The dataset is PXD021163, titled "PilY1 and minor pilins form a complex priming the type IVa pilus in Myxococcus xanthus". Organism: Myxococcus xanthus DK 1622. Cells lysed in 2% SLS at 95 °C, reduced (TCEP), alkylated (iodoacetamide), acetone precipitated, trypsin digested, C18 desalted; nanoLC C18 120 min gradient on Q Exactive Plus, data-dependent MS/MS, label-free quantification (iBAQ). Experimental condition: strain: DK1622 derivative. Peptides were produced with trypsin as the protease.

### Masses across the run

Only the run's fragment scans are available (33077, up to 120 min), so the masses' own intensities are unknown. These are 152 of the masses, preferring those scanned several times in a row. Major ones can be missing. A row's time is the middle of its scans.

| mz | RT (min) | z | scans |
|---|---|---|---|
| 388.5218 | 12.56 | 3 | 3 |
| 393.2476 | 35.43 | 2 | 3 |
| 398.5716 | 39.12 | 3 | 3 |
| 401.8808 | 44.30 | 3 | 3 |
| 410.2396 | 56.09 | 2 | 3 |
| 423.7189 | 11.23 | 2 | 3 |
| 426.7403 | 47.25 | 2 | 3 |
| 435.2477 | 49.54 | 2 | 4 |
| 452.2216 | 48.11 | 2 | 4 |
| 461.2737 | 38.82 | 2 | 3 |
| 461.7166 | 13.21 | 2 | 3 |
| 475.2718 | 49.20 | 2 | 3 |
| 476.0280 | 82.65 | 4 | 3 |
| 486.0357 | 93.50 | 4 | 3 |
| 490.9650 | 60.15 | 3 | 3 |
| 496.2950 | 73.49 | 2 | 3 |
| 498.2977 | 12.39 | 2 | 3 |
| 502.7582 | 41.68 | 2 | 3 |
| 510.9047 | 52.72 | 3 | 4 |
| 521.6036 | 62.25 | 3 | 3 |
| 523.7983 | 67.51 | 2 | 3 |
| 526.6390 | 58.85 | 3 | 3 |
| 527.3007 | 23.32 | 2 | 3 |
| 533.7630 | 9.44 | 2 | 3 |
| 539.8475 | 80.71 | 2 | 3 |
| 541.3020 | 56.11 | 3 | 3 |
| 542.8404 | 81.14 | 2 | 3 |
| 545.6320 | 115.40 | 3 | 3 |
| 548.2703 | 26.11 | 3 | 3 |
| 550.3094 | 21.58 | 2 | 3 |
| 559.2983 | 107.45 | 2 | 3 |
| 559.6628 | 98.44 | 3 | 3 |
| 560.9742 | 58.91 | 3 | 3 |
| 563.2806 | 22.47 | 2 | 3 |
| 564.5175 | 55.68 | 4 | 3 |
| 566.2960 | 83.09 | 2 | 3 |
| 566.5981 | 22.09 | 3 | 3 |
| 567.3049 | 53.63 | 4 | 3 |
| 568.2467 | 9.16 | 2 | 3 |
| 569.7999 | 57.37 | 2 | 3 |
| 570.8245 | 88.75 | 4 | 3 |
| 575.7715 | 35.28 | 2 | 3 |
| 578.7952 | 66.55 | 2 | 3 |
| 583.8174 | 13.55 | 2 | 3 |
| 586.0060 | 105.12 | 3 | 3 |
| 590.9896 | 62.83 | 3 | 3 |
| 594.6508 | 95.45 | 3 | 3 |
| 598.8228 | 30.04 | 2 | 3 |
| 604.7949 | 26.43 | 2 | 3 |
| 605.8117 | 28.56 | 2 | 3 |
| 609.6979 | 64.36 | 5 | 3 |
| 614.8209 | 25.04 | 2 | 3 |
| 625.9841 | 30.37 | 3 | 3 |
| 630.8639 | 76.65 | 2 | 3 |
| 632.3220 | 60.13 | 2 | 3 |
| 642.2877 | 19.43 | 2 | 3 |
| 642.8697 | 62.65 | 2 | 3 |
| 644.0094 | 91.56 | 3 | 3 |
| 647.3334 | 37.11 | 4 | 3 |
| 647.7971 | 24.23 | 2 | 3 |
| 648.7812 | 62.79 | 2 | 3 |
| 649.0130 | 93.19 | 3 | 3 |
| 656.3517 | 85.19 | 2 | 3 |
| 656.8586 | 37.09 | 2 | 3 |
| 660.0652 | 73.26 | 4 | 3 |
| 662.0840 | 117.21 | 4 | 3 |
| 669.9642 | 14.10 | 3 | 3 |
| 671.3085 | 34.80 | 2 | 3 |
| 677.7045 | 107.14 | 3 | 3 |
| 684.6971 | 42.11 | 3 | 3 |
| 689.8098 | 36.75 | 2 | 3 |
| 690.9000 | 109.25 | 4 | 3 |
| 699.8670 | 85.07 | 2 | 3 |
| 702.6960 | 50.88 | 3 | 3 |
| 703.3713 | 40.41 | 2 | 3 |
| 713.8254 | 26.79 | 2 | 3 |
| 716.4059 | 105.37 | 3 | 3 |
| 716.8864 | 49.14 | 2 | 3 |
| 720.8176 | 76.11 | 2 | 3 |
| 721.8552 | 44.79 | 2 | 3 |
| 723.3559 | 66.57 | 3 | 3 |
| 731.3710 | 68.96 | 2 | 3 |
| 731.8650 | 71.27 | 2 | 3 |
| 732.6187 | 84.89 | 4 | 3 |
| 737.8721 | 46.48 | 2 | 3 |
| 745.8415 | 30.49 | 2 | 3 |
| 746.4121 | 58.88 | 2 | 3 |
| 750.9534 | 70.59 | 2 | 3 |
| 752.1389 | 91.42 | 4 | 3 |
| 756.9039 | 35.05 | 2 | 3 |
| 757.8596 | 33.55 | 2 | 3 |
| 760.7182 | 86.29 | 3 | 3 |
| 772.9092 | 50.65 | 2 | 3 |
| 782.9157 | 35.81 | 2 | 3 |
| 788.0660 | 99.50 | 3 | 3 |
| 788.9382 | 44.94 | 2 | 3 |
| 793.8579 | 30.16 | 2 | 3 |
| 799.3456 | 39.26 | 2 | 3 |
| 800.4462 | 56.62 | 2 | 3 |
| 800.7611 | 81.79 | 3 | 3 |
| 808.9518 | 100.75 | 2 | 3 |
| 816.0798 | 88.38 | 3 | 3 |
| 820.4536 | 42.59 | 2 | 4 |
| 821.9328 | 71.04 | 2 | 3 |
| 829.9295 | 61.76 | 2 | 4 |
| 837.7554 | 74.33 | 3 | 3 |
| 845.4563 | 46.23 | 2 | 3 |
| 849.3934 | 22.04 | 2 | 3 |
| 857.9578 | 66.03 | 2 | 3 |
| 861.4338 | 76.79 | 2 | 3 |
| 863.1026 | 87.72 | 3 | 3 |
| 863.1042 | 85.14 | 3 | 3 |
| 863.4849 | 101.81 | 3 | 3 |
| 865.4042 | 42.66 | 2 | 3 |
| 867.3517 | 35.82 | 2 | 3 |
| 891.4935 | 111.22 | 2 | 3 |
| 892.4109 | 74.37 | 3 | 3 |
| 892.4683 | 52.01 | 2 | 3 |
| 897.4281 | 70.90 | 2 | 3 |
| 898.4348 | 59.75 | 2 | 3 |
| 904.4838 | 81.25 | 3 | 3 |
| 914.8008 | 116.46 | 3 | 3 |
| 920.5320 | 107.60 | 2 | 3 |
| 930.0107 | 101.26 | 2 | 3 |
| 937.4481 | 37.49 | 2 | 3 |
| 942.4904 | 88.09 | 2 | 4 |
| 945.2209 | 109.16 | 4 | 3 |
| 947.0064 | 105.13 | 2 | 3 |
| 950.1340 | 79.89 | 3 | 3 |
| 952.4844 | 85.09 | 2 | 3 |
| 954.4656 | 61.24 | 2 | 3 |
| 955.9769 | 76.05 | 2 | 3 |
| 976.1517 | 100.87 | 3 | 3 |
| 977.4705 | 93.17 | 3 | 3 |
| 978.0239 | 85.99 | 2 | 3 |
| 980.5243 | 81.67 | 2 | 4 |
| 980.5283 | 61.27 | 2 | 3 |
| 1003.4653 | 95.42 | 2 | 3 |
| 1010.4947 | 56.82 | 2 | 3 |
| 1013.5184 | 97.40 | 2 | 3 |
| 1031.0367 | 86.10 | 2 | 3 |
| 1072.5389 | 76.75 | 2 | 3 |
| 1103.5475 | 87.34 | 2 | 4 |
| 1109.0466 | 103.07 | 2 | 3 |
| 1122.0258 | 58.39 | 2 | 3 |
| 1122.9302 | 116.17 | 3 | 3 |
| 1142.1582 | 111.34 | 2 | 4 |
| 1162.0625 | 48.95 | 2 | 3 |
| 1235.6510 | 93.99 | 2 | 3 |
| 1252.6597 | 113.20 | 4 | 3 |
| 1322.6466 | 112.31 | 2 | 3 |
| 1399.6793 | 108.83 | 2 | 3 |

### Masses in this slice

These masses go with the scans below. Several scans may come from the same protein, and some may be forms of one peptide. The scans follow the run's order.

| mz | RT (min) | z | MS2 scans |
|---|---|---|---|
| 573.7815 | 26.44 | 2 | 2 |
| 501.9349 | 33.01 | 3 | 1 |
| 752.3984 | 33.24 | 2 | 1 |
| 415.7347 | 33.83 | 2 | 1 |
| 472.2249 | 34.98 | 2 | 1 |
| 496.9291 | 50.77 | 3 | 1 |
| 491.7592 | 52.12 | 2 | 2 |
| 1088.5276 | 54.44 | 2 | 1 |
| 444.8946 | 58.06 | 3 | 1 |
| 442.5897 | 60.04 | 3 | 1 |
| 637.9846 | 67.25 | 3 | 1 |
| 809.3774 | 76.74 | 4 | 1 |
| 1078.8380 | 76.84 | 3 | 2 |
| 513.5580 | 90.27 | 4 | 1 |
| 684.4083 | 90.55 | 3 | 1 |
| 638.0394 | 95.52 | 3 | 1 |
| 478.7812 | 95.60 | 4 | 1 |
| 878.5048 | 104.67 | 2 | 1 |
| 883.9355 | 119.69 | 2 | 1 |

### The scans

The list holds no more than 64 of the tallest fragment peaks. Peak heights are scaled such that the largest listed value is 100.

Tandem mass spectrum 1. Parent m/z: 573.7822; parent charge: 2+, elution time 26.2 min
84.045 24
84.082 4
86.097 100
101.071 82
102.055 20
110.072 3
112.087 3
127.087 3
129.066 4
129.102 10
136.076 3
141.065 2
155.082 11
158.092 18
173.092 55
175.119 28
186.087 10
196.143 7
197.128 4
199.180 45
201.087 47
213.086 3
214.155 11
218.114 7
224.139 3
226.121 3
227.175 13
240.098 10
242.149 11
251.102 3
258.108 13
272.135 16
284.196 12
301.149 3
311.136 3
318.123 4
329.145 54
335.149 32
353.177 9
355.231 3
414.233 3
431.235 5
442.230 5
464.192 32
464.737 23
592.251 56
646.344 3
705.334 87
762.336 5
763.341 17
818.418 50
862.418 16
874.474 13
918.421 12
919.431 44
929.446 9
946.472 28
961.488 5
Peak annotations: 175.12 -> y1 +R, 335.15 -> y2 +C(cam), 464.19 -> y3 +E, 592.25 -> y4 +Q, 705.33 -> y5 +L, 818.42 -> y6 +L, 946.47 -> y7 +Q, 201.09 -> b2 +AE, 329.15 -> b3 +Q, 442.23 -> b4 +L, 158.09 -> y1-17, 318.12 -> y2-17, 929.45 -> y7-17, 464.74 -> y7-18^2, 311.14 -> b3-18, 173.09 -> a2, 301.15 -> a3, 414.23 -> a4, 199.18 -> internal LL-28, 214.16 -> internal QL-28, 227.18 -> internal LL, 240.10 -> internal EQ-18, 242.15 -> internal QL, 258.11 -> internal EQ, 355.23 -> internal QLL, 84.05 -> imm. E-18, 86.10 -> imm. L/I, 101.07 -> imm. Q, 102.06 -> imm. E, 112.09 -> imm. R-17
Match: AEQLLQEC(cam)R
Confidence: secure
Source protein: D-lysine 5,6-aminomutase, alpha subunit (kamD, Q1D462)

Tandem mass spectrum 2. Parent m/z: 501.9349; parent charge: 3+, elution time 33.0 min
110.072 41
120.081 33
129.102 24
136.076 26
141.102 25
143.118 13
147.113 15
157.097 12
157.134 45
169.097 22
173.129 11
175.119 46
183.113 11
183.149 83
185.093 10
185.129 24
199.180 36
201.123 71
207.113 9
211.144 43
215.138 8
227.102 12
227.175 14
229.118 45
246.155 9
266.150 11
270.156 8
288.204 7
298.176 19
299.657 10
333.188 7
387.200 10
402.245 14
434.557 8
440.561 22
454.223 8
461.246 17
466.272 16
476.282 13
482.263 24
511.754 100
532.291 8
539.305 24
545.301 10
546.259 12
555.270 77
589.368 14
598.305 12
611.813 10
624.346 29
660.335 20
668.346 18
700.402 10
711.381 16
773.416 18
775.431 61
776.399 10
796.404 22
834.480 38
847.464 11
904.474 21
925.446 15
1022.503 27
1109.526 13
Peak annotations: 175.12 -> y1 +R, 288.20 -> y2 +L, 402.25 -> y3 +N, 539.31 -> y4 +H, 270.16 -> y4^2, 668.35 -> y5 +E, 796.40 -> y6 +Q, 925.45 -> y7 +E, 1022.50 -> y8 +P, 511.75 -> y8^2, 1109.53 -> y9 +S, 555.27 -> y9^2, 611.81 -> y10^2 +L, 660.34 -> y11^2 +P, 440.56 -> y11^3, 185.13 -> b2 +LA, 454.22 -> y7-18^2, 546.26 -> y9-18^2, 157.13 -> a2, 298.18 -> internal PLS, 110.07 -> imm. H
Match: LAPLSPEQEHNLR
Confidence: secure
Source protein: D-lysine 5,6-aminomutase, alpha subunit (kamD, Q1D462)

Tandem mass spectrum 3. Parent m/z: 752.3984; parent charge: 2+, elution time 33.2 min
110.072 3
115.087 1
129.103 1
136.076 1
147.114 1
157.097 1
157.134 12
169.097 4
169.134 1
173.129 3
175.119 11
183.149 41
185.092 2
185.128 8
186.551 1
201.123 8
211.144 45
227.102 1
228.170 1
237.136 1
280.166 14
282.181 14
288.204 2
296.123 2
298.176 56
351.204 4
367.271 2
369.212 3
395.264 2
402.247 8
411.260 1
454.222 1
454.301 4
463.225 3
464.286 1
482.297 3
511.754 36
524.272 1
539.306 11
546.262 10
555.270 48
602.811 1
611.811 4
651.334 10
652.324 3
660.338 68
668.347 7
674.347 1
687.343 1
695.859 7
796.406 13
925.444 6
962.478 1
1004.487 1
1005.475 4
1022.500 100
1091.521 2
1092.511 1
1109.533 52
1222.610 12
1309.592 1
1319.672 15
Same neutral mass as scan 2, at another charge and at about the same time. The peaks in common include that scan's y6, y7, y8, y8^2, y9, y9^2, y10^2 and y11^2.
Peak annotations: 175.12 -> y1 +R, 288.20 -> y2 +L, 402.25 -> y3 +N, 539.31 -> y4 +H, 668.35 -> y5 +E, 796.41 -> y6 +Q, 925.44 -> y7 +E, 463.23 -> y7^2, 1022.50 -> y8 +P, 511.75 -> y8^2, 1109.53 -> y9 +S, 555.27 -> y9^2, 1222.61 -> y10 +L, 611.81 -> y10^2, 1319.67 -> y11 +P, 660.34 -> y11^2, 695.86 -> y12^2 +A, 185.13 -> b2 +LA, 282.18 -> b3 +P, 395.26 -> b4 +L, 482.30 -> b5 +S, 454.22 -> y7-18^2, 1004.49 -> y8-18, 1005.48 -> y8-17, 1091.52 -> y9-18, 1092.51 -> y9-17, 546.26 -> y9-18^2, 602.81 -> y10-18^2, 687.34 -> y12-17^2, 464.29 -> b5-18, 157.13 -> a2, 367.27 -> a4, 454.30 -> a5, 157.10 -> internal SP-28, 169.10 -> internal AP, 173.13 -> internal LS-28, 183.15 -> internal PL-28, 185.09 -> internal SP, 201.12 -> internal LS, 211.14 -> internal PL, 227.10 -> internal PE, 280.17 -> internal PLS-18, 298.18 -> internal PLS, 369.21 -> internal APLS, 524.27 -> internal PLSPE, 110.07 -> imm. H
Match: LAPLSPEQEHNLR
Confidence: secure
Source protein: D-lysine 5,6-aminomutase, alpha subunit (kamD, Q1D462)

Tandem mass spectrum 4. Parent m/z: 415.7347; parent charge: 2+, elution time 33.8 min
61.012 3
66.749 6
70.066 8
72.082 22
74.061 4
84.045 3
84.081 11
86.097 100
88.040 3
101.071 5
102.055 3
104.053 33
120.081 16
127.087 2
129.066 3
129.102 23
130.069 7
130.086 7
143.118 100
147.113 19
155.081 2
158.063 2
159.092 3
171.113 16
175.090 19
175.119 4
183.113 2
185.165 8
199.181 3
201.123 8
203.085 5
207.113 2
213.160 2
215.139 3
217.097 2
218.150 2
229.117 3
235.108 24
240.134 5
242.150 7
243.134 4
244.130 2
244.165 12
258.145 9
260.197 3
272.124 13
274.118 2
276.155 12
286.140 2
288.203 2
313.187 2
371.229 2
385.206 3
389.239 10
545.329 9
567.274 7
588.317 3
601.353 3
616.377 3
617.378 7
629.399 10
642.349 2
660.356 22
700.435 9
Peak annotations: 147.11 -> y1 +K, 276.16 -> y2 +E, 389.24 -> y3 +L, 545.33 -> y5 +GV, 660.36 -> y6 +D, 171.11 -> b2 +GL, 286.14 -> b3 +D, 129.10 -> y1-18, 130.09 -> y1-17, 371.23 -> y3-18, 642.35 -> y6-18, 143.12 -> a2, 258.15 -> a3, 185.17 -> internal VL-28, 201.12 -> internal LD-28, 213.16 -> internal VL, 215.14 -> internal LE-28, 229.12 -> internal LD, 243.13 -> internal LE, 272.12 -> internal DGV, 385.21 -> internal LDGV, 72.08 -> imm. V, 84.05 -> imm. E-18, 84.08 -> imm. K-17, 86.10 -> imm. L/I, 88.04 -> imm. D, 102.06 -> imm. E
Match: GLDGVLEK
Confidence: secure
Source protein: D-lysine 5,6-aminomutase, alpha subunit (kamD, Q1D462)

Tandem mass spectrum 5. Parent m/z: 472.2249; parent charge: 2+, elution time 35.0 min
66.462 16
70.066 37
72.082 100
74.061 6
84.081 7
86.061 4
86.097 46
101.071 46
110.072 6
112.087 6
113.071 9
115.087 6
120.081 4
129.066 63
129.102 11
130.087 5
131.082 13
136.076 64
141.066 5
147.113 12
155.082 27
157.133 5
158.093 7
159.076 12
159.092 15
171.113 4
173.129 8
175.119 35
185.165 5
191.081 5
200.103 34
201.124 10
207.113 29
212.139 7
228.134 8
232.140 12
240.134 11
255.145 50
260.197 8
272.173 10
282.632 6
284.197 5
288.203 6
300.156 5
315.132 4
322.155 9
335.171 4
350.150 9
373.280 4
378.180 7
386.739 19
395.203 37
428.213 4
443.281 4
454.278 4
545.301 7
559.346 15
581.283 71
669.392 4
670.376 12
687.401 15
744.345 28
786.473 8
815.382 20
Peak annotations: 175.12 -> y1 +R, 232.14 -> y2 +G, 395.20 -> y3 +Y, 581.28 -> y4 +W, 744.35 -> y5 +Y, 815.38 -> y6 +A, 129.07 -> b2 +GA, 200.10 -> b3 +A, 158.09 -> y1-17, 378.18 -> y3-17, 282.63 -> y4-17^2, 101.07 -> a2, 322.16 -> internal YW-28, 350.15 -> internal YW, 112.09 -> imm. R-17, 136.08 -> imm. Y, 159.09 -> imm. W
Match: GAAYWYGR
Confidence: secure
Source protein: D-lysine 5,6-aminomutase, alpha subunit (kamD, Q1D462)

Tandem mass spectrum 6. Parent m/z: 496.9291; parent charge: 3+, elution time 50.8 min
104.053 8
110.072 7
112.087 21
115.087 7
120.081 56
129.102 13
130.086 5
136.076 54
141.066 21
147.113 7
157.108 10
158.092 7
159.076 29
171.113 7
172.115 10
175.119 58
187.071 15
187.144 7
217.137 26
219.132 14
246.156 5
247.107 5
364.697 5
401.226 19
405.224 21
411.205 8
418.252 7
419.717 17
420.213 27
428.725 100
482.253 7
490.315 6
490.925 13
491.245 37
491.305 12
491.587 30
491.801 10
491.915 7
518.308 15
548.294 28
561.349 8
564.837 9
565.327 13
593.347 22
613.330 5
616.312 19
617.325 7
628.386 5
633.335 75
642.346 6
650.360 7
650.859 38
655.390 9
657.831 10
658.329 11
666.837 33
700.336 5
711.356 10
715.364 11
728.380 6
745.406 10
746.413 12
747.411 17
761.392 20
Peak annotations: 175.12 -> y1 +R, 418.25 -> y3 +SR, 728.38 -> y5 +YF, 364.70 -> y5^2, 428.73 -> y6^2 +Q, 616.31 -> y9^2 +FID, 666.84 -> y10^2 +T, 405.22 -> b3 +RTF, 518.31 -> b4 +I, 633.34 -> b5 +D, 761.39 -> b6 +Q, 657.83 -> b10^2, 157.11 -> y1-18, 158.09 -> y1-17, 401.23 -> y3-17, 548.29 -> y4-17, 711.36 -> y5-17, 419.72 -> y6-18^2, 420.21 -> y6-17^2, 658.33 -> y10-17^2, 490.32 -> a4, 490.93 -> prec-18^3, 112.09 -> imm. R-17, 120.08 -> imm. F, 136.08 -> imm. Y
Match: RTFIDQYFSRR
Confidence: secure
Source protein: D-lysine 5,6-aminomutase, alpha subunit (kamD, Q1D462)

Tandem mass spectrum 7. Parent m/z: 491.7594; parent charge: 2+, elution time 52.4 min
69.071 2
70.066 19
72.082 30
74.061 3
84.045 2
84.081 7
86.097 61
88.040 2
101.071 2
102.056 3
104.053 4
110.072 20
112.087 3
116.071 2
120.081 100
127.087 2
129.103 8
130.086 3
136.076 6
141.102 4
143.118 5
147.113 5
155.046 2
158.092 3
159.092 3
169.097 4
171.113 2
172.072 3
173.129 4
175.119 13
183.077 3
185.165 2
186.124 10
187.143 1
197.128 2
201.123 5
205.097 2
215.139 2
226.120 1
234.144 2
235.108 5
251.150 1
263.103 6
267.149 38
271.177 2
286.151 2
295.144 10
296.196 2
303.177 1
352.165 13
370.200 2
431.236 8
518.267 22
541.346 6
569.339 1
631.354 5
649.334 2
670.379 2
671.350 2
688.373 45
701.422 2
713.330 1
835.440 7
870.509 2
Peak annotations: 175.12 -> y1 +R, 303.18 -> y3 +GA, 431.24 -> y5 +GA, 518.27 -> y6 +S, 631.35 -> y7 +L, 688.37 -> y8 +G, 835.44 -> y9 +F, 295.14 -> b2 +FF, 352.17 -> b3 +G, 158.09 -> y1-17, 286.15 -> y3-17, 671.35 -> y8-17, 267.15 -> a2, 143.12 -> internal GL-28, 171.11 -> internal GL, 173.13 -> internal LS-28, 201.12 -> internal LS, 205.10 -> internal FG, 86.10 -> imm. L/I, 112.09 -> imm. R-17, 120.08 -> imm. F
Match: FFGLSGAGAR
Confidence: secure
Source protein: D-lysine 5,6-aminomutase, alpha subunit (kamD, Q1D462)

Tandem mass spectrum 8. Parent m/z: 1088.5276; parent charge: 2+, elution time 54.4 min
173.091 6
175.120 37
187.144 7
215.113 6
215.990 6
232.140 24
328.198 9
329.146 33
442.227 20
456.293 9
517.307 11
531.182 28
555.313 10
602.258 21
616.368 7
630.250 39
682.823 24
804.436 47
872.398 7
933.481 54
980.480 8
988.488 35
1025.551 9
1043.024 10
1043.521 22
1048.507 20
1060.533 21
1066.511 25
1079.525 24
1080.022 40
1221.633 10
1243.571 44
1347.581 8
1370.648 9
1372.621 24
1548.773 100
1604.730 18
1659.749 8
Against scan 1, the neutral mass is about 1029.49 Da heavier. Recurring here: scan 1's b3, b4 and y1.
Peak annotations: 175.12 -> y1 +R, 232.14 -> y2 +G, 517.31 -> y5 +TAI, 804.44 -> y8 +GMV, 933.48 -> y9 +E, 1048.51 -> y10 +D, 682.82 -> y12^2 +C(cam)R, 988.49 -> y17^2, 329.15 -> b3 +AEQ, 442.23 -> b4 +L, 555.31 -> b5 +L, 1243.57 -> b10, 1372.62 -> b11 +E, 1659.75 -> b14 +GMV, 215.11 -> y2-17, 328.20 -> y3-17, 1604.73 -> y14-17, 173.09 -> a2, 1079.53 -> prec-18^2, 1080.02 -> prec-17^2
Match: AEQLLQEC(cam)RDEGMVTAIGR
Confidence: secure
Source protein: D-lysine 5,6-aminomutase, alpha subunit (kamD, Q1D462)

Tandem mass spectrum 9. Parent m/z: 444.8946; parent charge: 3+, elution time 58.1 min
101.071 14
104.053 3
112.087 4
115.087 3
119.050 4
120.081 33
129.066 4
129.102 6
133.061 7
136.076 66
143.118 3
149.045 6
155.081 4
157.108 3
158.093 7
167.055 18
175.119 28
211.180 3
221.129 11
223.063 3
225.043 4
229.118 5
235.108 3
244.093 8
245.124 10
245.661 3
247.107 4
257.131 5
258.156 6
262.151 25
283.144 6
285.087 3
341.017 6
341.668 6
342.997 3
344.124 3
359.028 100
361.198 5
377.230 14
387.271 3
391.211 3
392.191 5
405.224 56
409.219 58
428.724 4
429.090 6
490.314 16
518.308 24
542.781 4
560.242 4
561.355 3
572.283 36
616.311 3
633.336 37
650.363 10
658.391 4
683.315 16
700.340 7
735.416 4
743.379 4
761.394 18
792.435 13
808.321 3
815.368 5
Compared with scan 6, this peptide measures about 156.10 Da lighter. The peaks in common include that scan's b3, b4, b5, b6 and y1. Shifted by that mass: scan 6's y3 to 262.15 (y2 here), y5 to 572.28 (y4 here).
Peak annotations: 175.12 -> y1 +R, 262.15 -> y2 +S, 409.22 -> y3 +F, 572.28 -> y4 +Y, 700.34 -> y5 +Q, 815.37 -> y6 +D, 258.16 -> b2 +RT, 405.22 -> b3 +F, 518.31 -> b4 +I, 633.34 -> b5 +D, 761.39 -> b6 +Q, 157.11 -> y1-18, 158.09 -> y1-17, 245.12 -> y2-17, 391.21 -> y3-18, 392.19 -> y3-17, 683.32 -> y5-17, 341.67 -> y5-18^2, 616.31 -> b5-17, 743.38 -> b6-18, 377.23 -> a3, 490.31 -> a4, 229.12 -> internal ID, 235.11 -> internal FS, 244.09 -> internal DQ, 101.07 -> imm. Q, 112.09 -> imm. R-17, 120.08 -> imm. F, 136.08 -> imm. Y
Match: RTFIDQYFSR
Confidence: secure
Source protein: D-lysine 5,6-aminomutase, alpha subunit (kamD, Q1D462)

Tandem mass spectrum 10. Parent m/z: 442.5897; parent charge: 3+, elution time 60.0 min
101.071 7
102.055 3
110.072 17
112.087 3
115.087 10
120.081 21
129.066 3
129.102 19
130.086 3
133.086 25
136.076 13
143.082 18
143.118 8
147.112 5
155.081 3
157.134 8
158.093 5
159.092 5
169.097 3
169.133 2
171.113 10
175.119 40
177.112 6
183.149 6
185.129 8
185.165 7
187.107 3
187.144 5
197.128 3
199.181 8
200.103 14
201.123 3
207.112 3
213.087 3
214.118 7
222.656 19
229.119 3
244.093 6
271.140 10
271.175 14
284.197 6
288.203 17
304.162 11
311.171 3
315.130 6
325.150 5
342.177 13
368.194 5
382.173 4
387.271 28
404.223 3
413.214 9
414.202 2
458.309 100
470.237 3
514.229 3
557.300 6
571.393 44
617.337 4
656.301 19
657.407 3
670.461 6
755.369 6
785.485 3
Peak annotations: 175.12 -> y1 +R, 288.20 -> y2 +I, 387.27 -> y3 +V, 458.31 -> y4 +A, 571.39 -> y5 +I, 670.46 -> y6 +V, 785.49 -> y7 +D, 143.08 -> b2 +AA, 214.12 -> b3 +A, 342.18 -> b4 +Q, 413.21 -> b5 +A, 470.24 -> b6 +G, 656.30 -> b8 +AD, 755.37 -> b9 +V, 158.09 -> y1-17, 271.18 -> y2-17, 325.15 -> b4-17, 115.09 -> a2, 129.07 -> internal AG, 143.12 -> internal AV-28, 157.13 -> internal IA-28, 171.11 -> internal AV, 185.13 -> internal IA, 200.10 -> internal AQ, 244.09 -> internal GAD, 271.14 -> internal AAQ, 284.20 -> internal VIA, 315.13 -> internal AGAD, 101.07 -> imm. Q, 112.09 -> imm. R-17
Match: AAAQAGADVIAVIR
Confidence: secure
Source protein: D-lysine 5,6-aminomutase, alpha subunit (kamD, Q1D462)

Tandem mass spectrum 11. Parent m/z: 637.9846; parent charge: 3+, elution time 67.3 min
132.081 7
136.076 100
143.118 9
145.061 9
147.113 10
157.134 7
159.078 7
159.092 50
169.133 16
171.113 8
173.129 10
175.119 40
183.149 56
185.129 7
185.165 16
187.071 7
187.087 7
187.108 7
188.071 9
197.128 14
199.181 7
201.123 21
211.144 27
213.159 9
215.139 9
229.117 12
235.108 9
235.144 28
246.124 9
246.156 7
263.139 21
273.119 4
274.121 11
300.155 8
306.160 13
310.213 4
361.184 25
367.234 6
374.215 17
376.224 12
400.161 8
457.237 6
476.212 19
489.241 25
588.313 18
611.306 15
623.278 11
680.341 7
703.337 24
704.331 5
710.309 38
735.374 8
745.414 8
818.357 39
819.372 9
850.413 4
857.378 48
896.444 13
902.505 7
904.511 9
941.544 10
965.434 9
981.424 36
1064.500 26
Peak annotations: 175.12 -> y1 +R, 246.16 -> y2 +A, 374.22 -> y3 +Q, 489.24 -> y4 +D, 588.31 -> y5 +V, 703.34 -> y6 +D, 818.36 -> y7 +D, 981.42 -> y8 +Y, 263.14 -> b2 +YV, 376.22 -> b3 +I, 235.14 -> a2, 273.12 -> internal TGN, 136.08 -> imm. Y
Match: YVIVATGNIYDDVDQAR
Confidence: secure
Source protein: D-lysine 5,6-aminomutase, alpha subunit (kamD, Q1D462)

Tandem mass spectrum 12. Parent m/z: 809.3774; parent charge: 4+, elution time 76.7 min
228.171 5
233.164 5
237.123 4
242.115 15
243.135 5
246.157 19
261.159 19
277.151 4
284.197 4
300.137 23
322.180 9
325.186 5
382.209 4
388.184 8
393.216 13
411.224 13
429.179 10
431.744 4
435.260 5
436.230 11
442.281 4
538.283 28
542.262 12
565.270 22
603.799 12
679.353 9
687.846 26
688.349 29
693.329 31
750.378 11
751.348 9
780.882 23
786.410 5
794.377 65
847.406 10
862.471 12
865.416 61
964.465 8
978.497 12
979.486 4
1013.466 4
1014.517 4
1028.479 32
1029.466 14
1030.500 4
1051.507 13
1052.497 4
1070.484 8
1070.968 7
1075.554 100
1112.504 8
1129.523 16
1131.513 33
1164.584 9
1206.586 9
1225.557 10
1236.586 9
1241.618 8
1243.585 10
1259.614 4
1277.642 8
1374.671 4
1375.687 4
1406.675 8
Peak annotations: 436.23 -> y3 +NFR, 565.27 -> y4 +E, 693.33 -> y5 +Q, 794.38 -> y6 +T, 865.42 -> y7 +A, 1028.48 -> y8 +Y, 1129.52 -> y9 +T, 1243.59 -> y11 +GG, 388.18 -> b4, 979.49 -> b9, 847.41 -> y7-18, 1112.50 -> y9-17, 1225.56 -> y11-18, 1070.48 -> y20-17^2, 242.12 -> b3-18
Match: STAQSLLDYVPHGATTEGYGGTYATQENFR
Confidence: probable
Source protein: D-lysine 5,6-aminomutase, alpha subunit (kamD, Q1D462)
Probable second peptide in the scan: EIPAMPGGGISFVDAR (2+), giving 243.14 -> b2, 246.16 -> y2, 411.22 -> b4, 542.26 -> b5, 978.50 -> y10, 1075.55 -> y11, 1206.59 -> y12

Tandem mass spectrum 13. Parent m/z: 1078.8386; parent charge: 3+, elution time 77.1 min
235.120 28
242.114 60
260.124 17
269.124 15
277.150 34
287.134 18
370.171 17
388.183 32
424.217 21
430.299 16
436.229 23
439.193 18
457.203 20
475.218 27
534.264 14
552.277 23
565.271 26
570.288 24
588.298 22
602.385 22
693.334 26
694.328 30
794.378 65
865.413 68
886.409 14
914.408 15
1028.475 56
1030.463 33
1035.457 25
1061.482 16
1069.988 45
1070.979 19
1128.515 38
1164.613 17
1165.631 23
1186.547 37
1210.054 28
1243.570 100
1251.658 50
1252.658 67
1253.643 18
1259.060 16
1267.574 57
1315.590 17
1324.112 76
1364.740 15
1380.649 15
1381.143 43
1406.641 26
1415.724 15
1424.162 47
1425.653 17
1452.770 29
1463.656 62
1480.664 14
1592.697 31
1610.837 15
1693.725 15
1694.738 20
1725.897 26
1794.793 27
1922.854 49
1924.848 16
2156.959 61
The same neutral mass as scan 12, in a different charge state and at about the same time. Recurring here: that scan's b4, y3, y4, y5, y6, y7, y8 and y11.
Peak annotations: 436.23 -> y3 +NFR, 565.27 -> y4 +E, 693.33 -> y5 +Q, 794.38 -> y6 +T, 865.41 -> y7 +A, 1028.48 -> y8 +Y, 1186.55 -> y10 +GT, 1243.57 -> y11 +G, 1406.64 -> y12 +Y, 1463.66 -> y13 +G, 1592.70 -> y14 +E, 1794.79 -> y16 +TT, 1922.85 -> y18 +GA, 1030.46 -> y19^2 +H, 2156.96 -> y20 +P, 1128.52 -> y21^2 +V, 1210.05 -> y22^2 +Y, 1267.57 -> y23^2 +D, 1324.11 -> y24^2 +L, 1380.65 -> y25^2 +L, 1424.16 -> y26^2 +S, 260.12 -> b3 +STA, 388.18 -> b4 +Q, 475.22 -> b5 +S, 588.30 -> b6 +L, 1069.99 -> y20-18^2, 1259.06 -> y23-17^2, 1315.59 -> y24-17^2, 242.11 -> b3-18, 370.17 -> b4-18, 457.20 -> b5-18, 570.29 -> b6-18, 235.12 -> internal PH, 269.12 -> internal AQS-18, 287.13 -> internal AQS, 1381.14 -> y25^2 M+1
Match: STAQSLLDYVPHGATTEGYGGTYATQENFR
Confidence: secure
Source protein: D-lysine 5,6-aminomutase, alpha subunit (kamD, Q1D462)

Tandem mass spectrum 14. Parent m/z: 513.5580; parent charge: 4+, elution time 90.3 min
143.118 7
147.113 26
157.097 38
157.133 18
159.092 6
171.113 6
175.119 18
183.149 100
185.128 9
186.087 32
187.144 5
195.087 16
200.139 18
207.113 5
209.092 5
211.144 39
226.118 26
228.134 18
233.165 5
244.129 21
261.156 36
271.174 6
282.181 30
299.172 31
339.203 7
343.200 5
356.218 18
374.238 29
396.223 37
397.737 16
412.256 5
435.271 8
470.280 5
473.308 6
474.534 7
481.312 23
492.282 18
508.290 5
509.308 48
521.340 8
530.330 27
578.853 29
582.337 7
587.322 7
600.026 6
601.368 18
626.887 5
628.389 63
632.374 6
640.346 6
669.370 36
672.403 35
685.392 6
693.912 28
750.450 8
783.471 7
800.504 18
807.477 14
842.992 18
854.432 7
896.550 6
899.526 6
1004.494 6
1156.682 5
Peak annotations: 147.11 -> y1 +K, 261.16 -> y2 +N, 374.24 -> y3 +L, 473.31 -> y4 +V, 530.33 -> y5 +G, 601.37 -> y6 +A, 672.40 -> y7 +A, 800.50 -> y8 +K, 521.34 -> y10^2 +KL, 578.85 -> y11^2 +D, 628.39 -> y12^2 +V, 693.91 -> y13^2 +M, 750.45 -> y14^2 +L, 807.48 -> y15^2 +N, 842.99 -> y16^2 +A, 899.53 -> y17^2 +L, 600.03 -> y17^3, 632.37 -> y18^3 +P, 474.53 -> y18^4, 157.10 -> b2 +GV, 244.13 -> y2-17, 783.47 -> y8-17, 896.55 -> y9-17, 685.39 -> y13-17^2, 509.31 -> prec-17^4, 157.13 -> internal LA-28, 183.15 -> internal PL-28, 185.13 -> internal LA, 186.09 -> internal AN, 200.14 -> internal KA, 211.14 -> internal PL, 228.13 -> internal NL, 271.17 -> internal KAA, 282.18 -> internal PLA, 299.17 -> internal LAN, 343.20 -> internal VDK, 396.22 -> internal PLAN, 412.26 -> internal LANL, 640.35 -> internal PLANLM
Match: GVPLANLMVDKLKAAGVLNK
Confidence: secure
Source protein: D-lysine 5,6-aminomutase, alpha subunit (kamD, Q1D462)

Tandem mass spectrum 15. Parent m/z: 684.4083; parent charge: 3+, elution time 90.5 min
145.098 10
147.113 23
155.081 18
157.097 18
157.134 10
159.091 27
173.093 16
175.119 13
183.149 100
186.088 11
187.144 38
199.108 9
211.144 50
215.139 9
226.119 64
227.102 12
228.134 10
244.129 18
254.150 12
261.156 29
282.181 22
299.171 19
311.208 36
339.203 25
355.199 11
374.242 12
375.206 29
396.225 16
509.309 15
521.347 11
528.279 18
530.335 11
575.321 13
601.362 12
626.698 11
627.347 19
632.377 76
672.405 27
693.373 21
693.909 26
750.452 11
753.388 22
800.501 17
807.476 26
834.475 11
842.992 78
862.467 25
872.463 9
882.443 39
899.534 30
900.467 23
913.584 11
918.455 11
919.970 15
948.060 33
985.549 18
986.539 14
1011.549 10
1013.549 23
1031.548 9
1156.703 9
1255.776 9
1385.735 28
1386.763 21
Same neutral mass as scan 14, at another charge and at about the same time. The peaks in common include that scan's y8, y10^2, y13^2, y14^2, y15^2, y16^2, y17^2 and y18^3.
Peak annotations: 147.11 -> y1 +K, 261.16 -> y2 +N, 374.24 -> y3 +L, 530.34 -> y5 +GV, 601.36 -> y6 +A, 672.41 -> y7 +A, 800.50 -> y8 +K, 913.58 -> y9 +L, 521.35 -> y10^2 +K, 1156.70 -> y11 +D, 1255.78 -> y12 +V, 693.91 -> y13^2 +M, 750.45 -> y14^2 +L, 807.48 -> y15^2 +N, 842.99 -> y16^2 +A, 899.53 -> y17^2 +L, 948.06 -> y18^2 +P, 632.38 -> y18^3, 157.10 -> b2 +GV, 254.15 -> b3 +P, 244.13 -> y2-17, 834.48 -> y16-17^2, 228.13 -> internal AGV, 282.18 -> internal PLA, 299.17 -> internal LAN, 396.23 -> internal PLAN, 509.31 -> internal PLANL
Match: GVPLANLMVDKLKAAGVLNK
Confidence: secure
Source protein: D-lysine 5,6-aminomutase, alpha subunit (kamD, Q1D462)
Probable second peptide in the scan: REIEVWSLPGAIPEKIEVDVTPMK (4+), giving 375.21 -> y3, 528.28 -> b4, 575.32 -> y5, 627.35 -> b5, 918.46 -> y8, 1013.55 -> b8, 1031.55 -> y9, 1385.74 -> y12

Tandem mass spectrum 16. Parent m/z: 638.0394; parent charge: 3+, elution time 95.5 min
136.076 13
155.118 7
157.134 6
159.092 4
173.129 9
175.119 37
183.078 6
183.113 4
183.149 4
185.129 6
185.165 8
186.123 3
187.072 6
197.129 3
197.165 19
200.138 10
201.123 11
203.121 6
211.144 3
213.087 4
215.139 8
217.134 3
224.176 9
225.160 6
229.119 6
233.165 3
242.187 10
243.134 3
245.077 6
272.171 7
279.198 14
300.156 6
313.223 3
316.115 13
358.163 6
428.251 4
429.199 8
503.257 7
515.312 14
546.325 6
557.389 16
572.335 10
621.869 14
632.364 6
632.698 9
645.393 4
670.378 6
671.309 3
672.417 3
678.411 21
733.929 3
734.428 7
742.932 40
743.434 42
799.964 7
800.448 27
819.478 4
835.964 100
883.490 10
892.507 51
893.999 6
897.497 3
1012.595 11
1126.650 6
Peak annotations: 175.12 -> y1 +R, 557.39 -> y4 +LIR, 279.20 -> y4^2, 672.42 -> y5 +D, 819.48 -> y6 +F, 515.31 -> y8^2 +PI, 572.34 -> y9^2 +N, 621.87 -> y10^2 +V, 678.41 -> y11^2 +I, 742.93 -> y12^2 +E, 800.45 -> y13^2 +D, 835.96 -> y14^2 +A, 892.51 -> y15^2 +L, 242.19 -> b2 +KL, 313.22 -> b3 +A, 428.25 -> b4 +D, 670.38 -> b6 +EI, 883.49 -> b8 +VN, 1012.60 -> y8-17, 733.93 -> y12-18^2, 224.18 -> b2-18, 225.16 -> b2-17, 632.36 -> prec-17^3, 157.13 -> internal LA-28, 183.15 -> internal PI-28, 185.13 -> internal LA, 187.07 -> internal AD, 201.12 -> internal DL-28, 211.14 -> internal PI, 215.14 -> internal EI-28, 229.12 -> internal DL, 243.13 -> internal EI, 245.08 -> internal DE, 300.16 -> internal LAD, 316.12 -> internal ADE, 358.16 -> internal DEI, 429.20 -> internal LADE, 632.70 -> prec-17^3 M+1, 743.43 -> y12^2 M+1
Match: KLADEIVNPIFDLIRR
Confidence: secure
Source protein: D-lysine 5,6-aminomutase, alpha subunit (kamD, Q1D462)

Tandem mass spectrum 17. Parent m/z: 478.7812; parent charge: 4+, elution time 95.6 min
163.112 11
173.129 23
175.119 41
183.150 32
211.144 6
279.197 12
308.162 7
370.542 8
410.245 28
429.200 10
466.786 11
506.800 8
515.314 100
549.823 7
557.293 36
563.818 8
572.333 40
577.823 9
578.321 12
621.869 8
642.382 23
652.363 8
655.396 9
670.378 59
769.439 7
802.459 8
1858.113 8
Same neutral mass as scan 16, in a different charge state and at about the same time. The peaks in common include that scan's b6, y1, y4^2, y8^2, y9^2 and y10^2.
Peak annotations: 175.12 -> y1 +R, 279.20 -> y4^2 +LIR, 410.25 -> y6^2 +FD, 466.79 -> y7^2 +I, 515.31 -> y8^2 +P, 572.33 -> y9^2 +N, 621.87 -> y10^2 +V, 557.29 -> b5, 670.38 -> b6 +I, 769.44 -> b7 +V, 802.46 -> y6-17, 506.80 -> y8-17^2, 563.82 -> y9-17^2, 652.36 -> b6-18, 642.38 -> a6, 183.15 -> internal PI-28, 211.14 -> internal PI, 429.20 -> internal LADE
Match: KLADEIVNPIFDLIRR
Confidence: secure
Source protein: D-lysine 5,6-aminomutase, alpha subunit (kamD, Q1D462)

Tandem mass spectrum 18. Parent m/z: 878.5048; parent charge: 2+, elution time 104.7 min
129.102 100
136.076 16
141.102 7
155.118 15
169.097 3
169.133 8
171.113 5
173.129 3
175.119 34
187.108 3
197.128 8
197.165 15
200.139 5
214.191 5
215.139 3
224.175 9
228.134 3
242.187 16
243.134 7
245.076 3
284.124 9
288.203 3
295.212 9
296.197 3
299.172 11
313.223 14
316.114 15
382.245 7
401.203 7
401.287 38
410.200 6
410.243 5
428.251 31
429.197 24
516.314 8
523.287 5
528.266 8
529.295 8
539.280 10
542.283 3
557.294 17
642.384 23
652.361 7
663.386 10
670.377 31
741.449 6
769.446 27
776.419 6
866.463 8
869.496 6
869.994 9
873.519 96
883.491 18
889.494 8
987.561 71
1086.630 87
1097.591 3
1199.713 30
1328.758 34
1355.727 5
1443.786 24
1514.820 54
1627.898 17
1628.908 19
Relative to scan 17, the neutral mass is about 156.10 Da lighter. Shared peaks include scan 17's b5, b6, b7 and y1.
Peak annotations: 175.12 -> y1 +R, 288.20 -> y2 +I, 401.29 -> y3 +L, 516.31 -> y4 +D, 663.39 -> y5 +F, 873.52 -> y7 +PI, 987.56 -> y8 +N, 1086.63 -> y9 +V, 1199.71 -> y10 +I, 1328.76 -> y11 +E, 1443.79 -> y12 +D, 1514.82 -> y13 +A, 1627.90 -> y14 +L, 242.19 -> b2 +KL, 313.22 -> b3 +A, 428.25 -> b4 +D, 557.29 -> b5 +E, 670.38 -> b6 +I, 769.45 -> b7 +V, 883.49 -> b8 +N, 1355.73 -> b12, 224.18 -> b2-18, 295.21 -> b3-18, 296.20 -> b3-17, 410.24 -> b4-18, 539.28 -> b5-18, 652.36 -> b6-18, 866.46 -> b8-17, 214.19 -> a2, 529.30 -> a5, 642.38 -> a6, 741.45 -> a7, 869.50 -> prec-18^2, 869.99 -> prec-17^2, 215.14 -> internal EI-28, 243.13 -> internal EI, 245.08 -> internal DE, 316.11 -> internal ADE, 429.20 -> internal LADE, 1628.91 -> y14 M+1
Match: KLADEIVNPIFDLIR
Confidence: secure
Source protein: D-lysine 5,6-aminomutase, alpha subunit (kamD, Q1D462)

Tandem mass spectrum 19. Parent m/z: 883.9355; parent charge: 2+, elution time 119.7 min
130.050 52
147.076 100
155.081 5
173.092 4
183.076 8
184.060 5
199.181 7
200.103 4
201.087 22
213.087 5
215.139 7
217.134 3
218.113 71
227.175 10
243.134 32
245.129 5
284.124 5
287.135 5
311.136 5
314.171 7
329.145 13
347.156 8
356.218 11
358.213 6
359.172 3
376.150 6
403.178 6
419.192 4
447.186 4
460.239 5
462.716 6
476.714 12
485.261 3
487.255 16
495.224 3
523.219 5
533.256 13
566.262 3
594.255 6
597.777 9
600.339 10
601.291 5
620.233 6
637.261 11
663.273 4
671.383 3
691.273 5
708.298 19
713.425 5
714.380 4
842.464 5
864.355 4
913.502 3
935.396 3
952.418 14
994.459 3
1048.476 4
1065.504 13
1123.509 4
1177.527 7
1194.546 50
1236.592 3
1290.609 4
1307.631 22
Peak annotations: 147.08 -> y1 +Q, 218.11 -> y2 +A, 347.16 -> y3 +E, 460.24 -> y4 +L, 284.12 -> b3 +APD, 447.19 -> b4 +Y, 594.26 -> b5 +F, 708.30 -> b6 +N, 952.42 -> b8 +PF, 1065.50 -> b9 +L, 1194.55 -> b10 +E, 1307.63 -> b11 +L, 130.05 -> y1-17, 200.10 -> y2-18, 201.09 -> y2-17, 329.15 -> y3-18, 691.27 -> b6-17, 935.40 -> b8-17, 1048.48 -> b9-17, 1177.53 -> b10-17, 1290.61 -> b11-17, 419.19 -> a4, 566.26 -> a5, 199.18 -> internal LL-28, 213.09 -> internal PD, 215.14 -> internal LE-28, 217.13 -> internal PF-28, 227.18 -> internal LL, 243.13 -> internal LE, 245.13 -> internal PF, 311.14 -> internal YF, 314.17 -> internal LEA, 356.22 -> internal LEL, 358.21 -> internal PFL, 359.17 -> internal FNP, 376.15 -> internal PDY, 485.26 -> internal ELLE, 487.26 -> internal PFLE, 523.22 -> internal PDYF, 600.34 -> internal PFLEL, 637.26 -> internal PDYFN, 713.43 -> internal PFLELL
Match: APDYFNPFLELLEAQ
Confidence: secure
Source protein: D-lysine 5,6-aminomutase, alpha subunit (kamD, Q1D462)

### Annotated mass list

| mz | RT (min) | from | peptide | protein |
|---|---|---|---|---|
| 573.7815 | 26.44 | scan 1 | AEQLLQEC(cam)R | kamD |
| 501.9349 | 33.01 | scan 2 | LAPLSPEQEHNLR | kamD |
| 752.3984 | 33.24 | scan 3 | LAPLSPEQEHNLR | kamD |
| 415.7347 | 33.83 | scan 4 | GLDGVLEK | kamD |
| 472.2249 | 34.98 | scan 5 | GAAYWYGR | kamD |
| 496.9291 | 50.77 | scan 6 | RTFIDQYFSRR | kamD |
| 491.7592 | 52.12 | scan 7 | FFGLSGAGAR | kamD |
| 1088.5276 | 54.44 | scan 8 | AEQLLQEC(cam)RDEGMVTAIGR | kamD |
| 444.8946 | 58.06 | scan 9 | RTFIDQYFSR | kamD |
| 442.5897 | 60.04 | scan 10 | AAAQAGADVIAVIR | kamD |
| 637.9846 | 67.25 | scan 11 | YVIVATGNIYDDVDQAR | kamD |
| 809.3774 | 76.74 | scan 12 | STAQSLLDYVPHGATTEGYGGTYATQENFR | kamD |
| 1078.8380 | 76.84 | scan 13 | STAQSLLDYVPHGATTEGYGGTYATQENFR | kamD |
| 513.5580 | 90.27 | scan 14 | GVPLANLMVDKLKAAGVLNK | kamD |
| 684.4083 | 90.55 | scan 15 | GVPLANLMVDKLKAAGVLNK | kamD |
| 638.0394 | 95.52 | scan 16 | KLADEIVNPIFDLIRR | kamD |
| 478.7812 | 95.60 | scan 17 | KLADEIVNPIFDLIRR | kamD |
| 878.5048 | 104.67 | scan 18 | KLADEIVNPIFDLIR | kamD |
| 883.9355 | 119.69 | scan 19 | APDYFNPFLELLEAQ | kamD |

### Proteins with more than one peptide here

- Scans 1, 2, 3, 4, 5, 6, 7, 8, 9, 10, 11, 12, 13, 14, 15, 16, 17, 18 and 19: 15 peptides of D-lysine 5,6-aminomutase, alpha subunit (kamD, Q1D462). These scans cover residues 16-31, 44-81, 105-117, 154-214, 274-284, 461-479 and 494-516 of its 516 residues.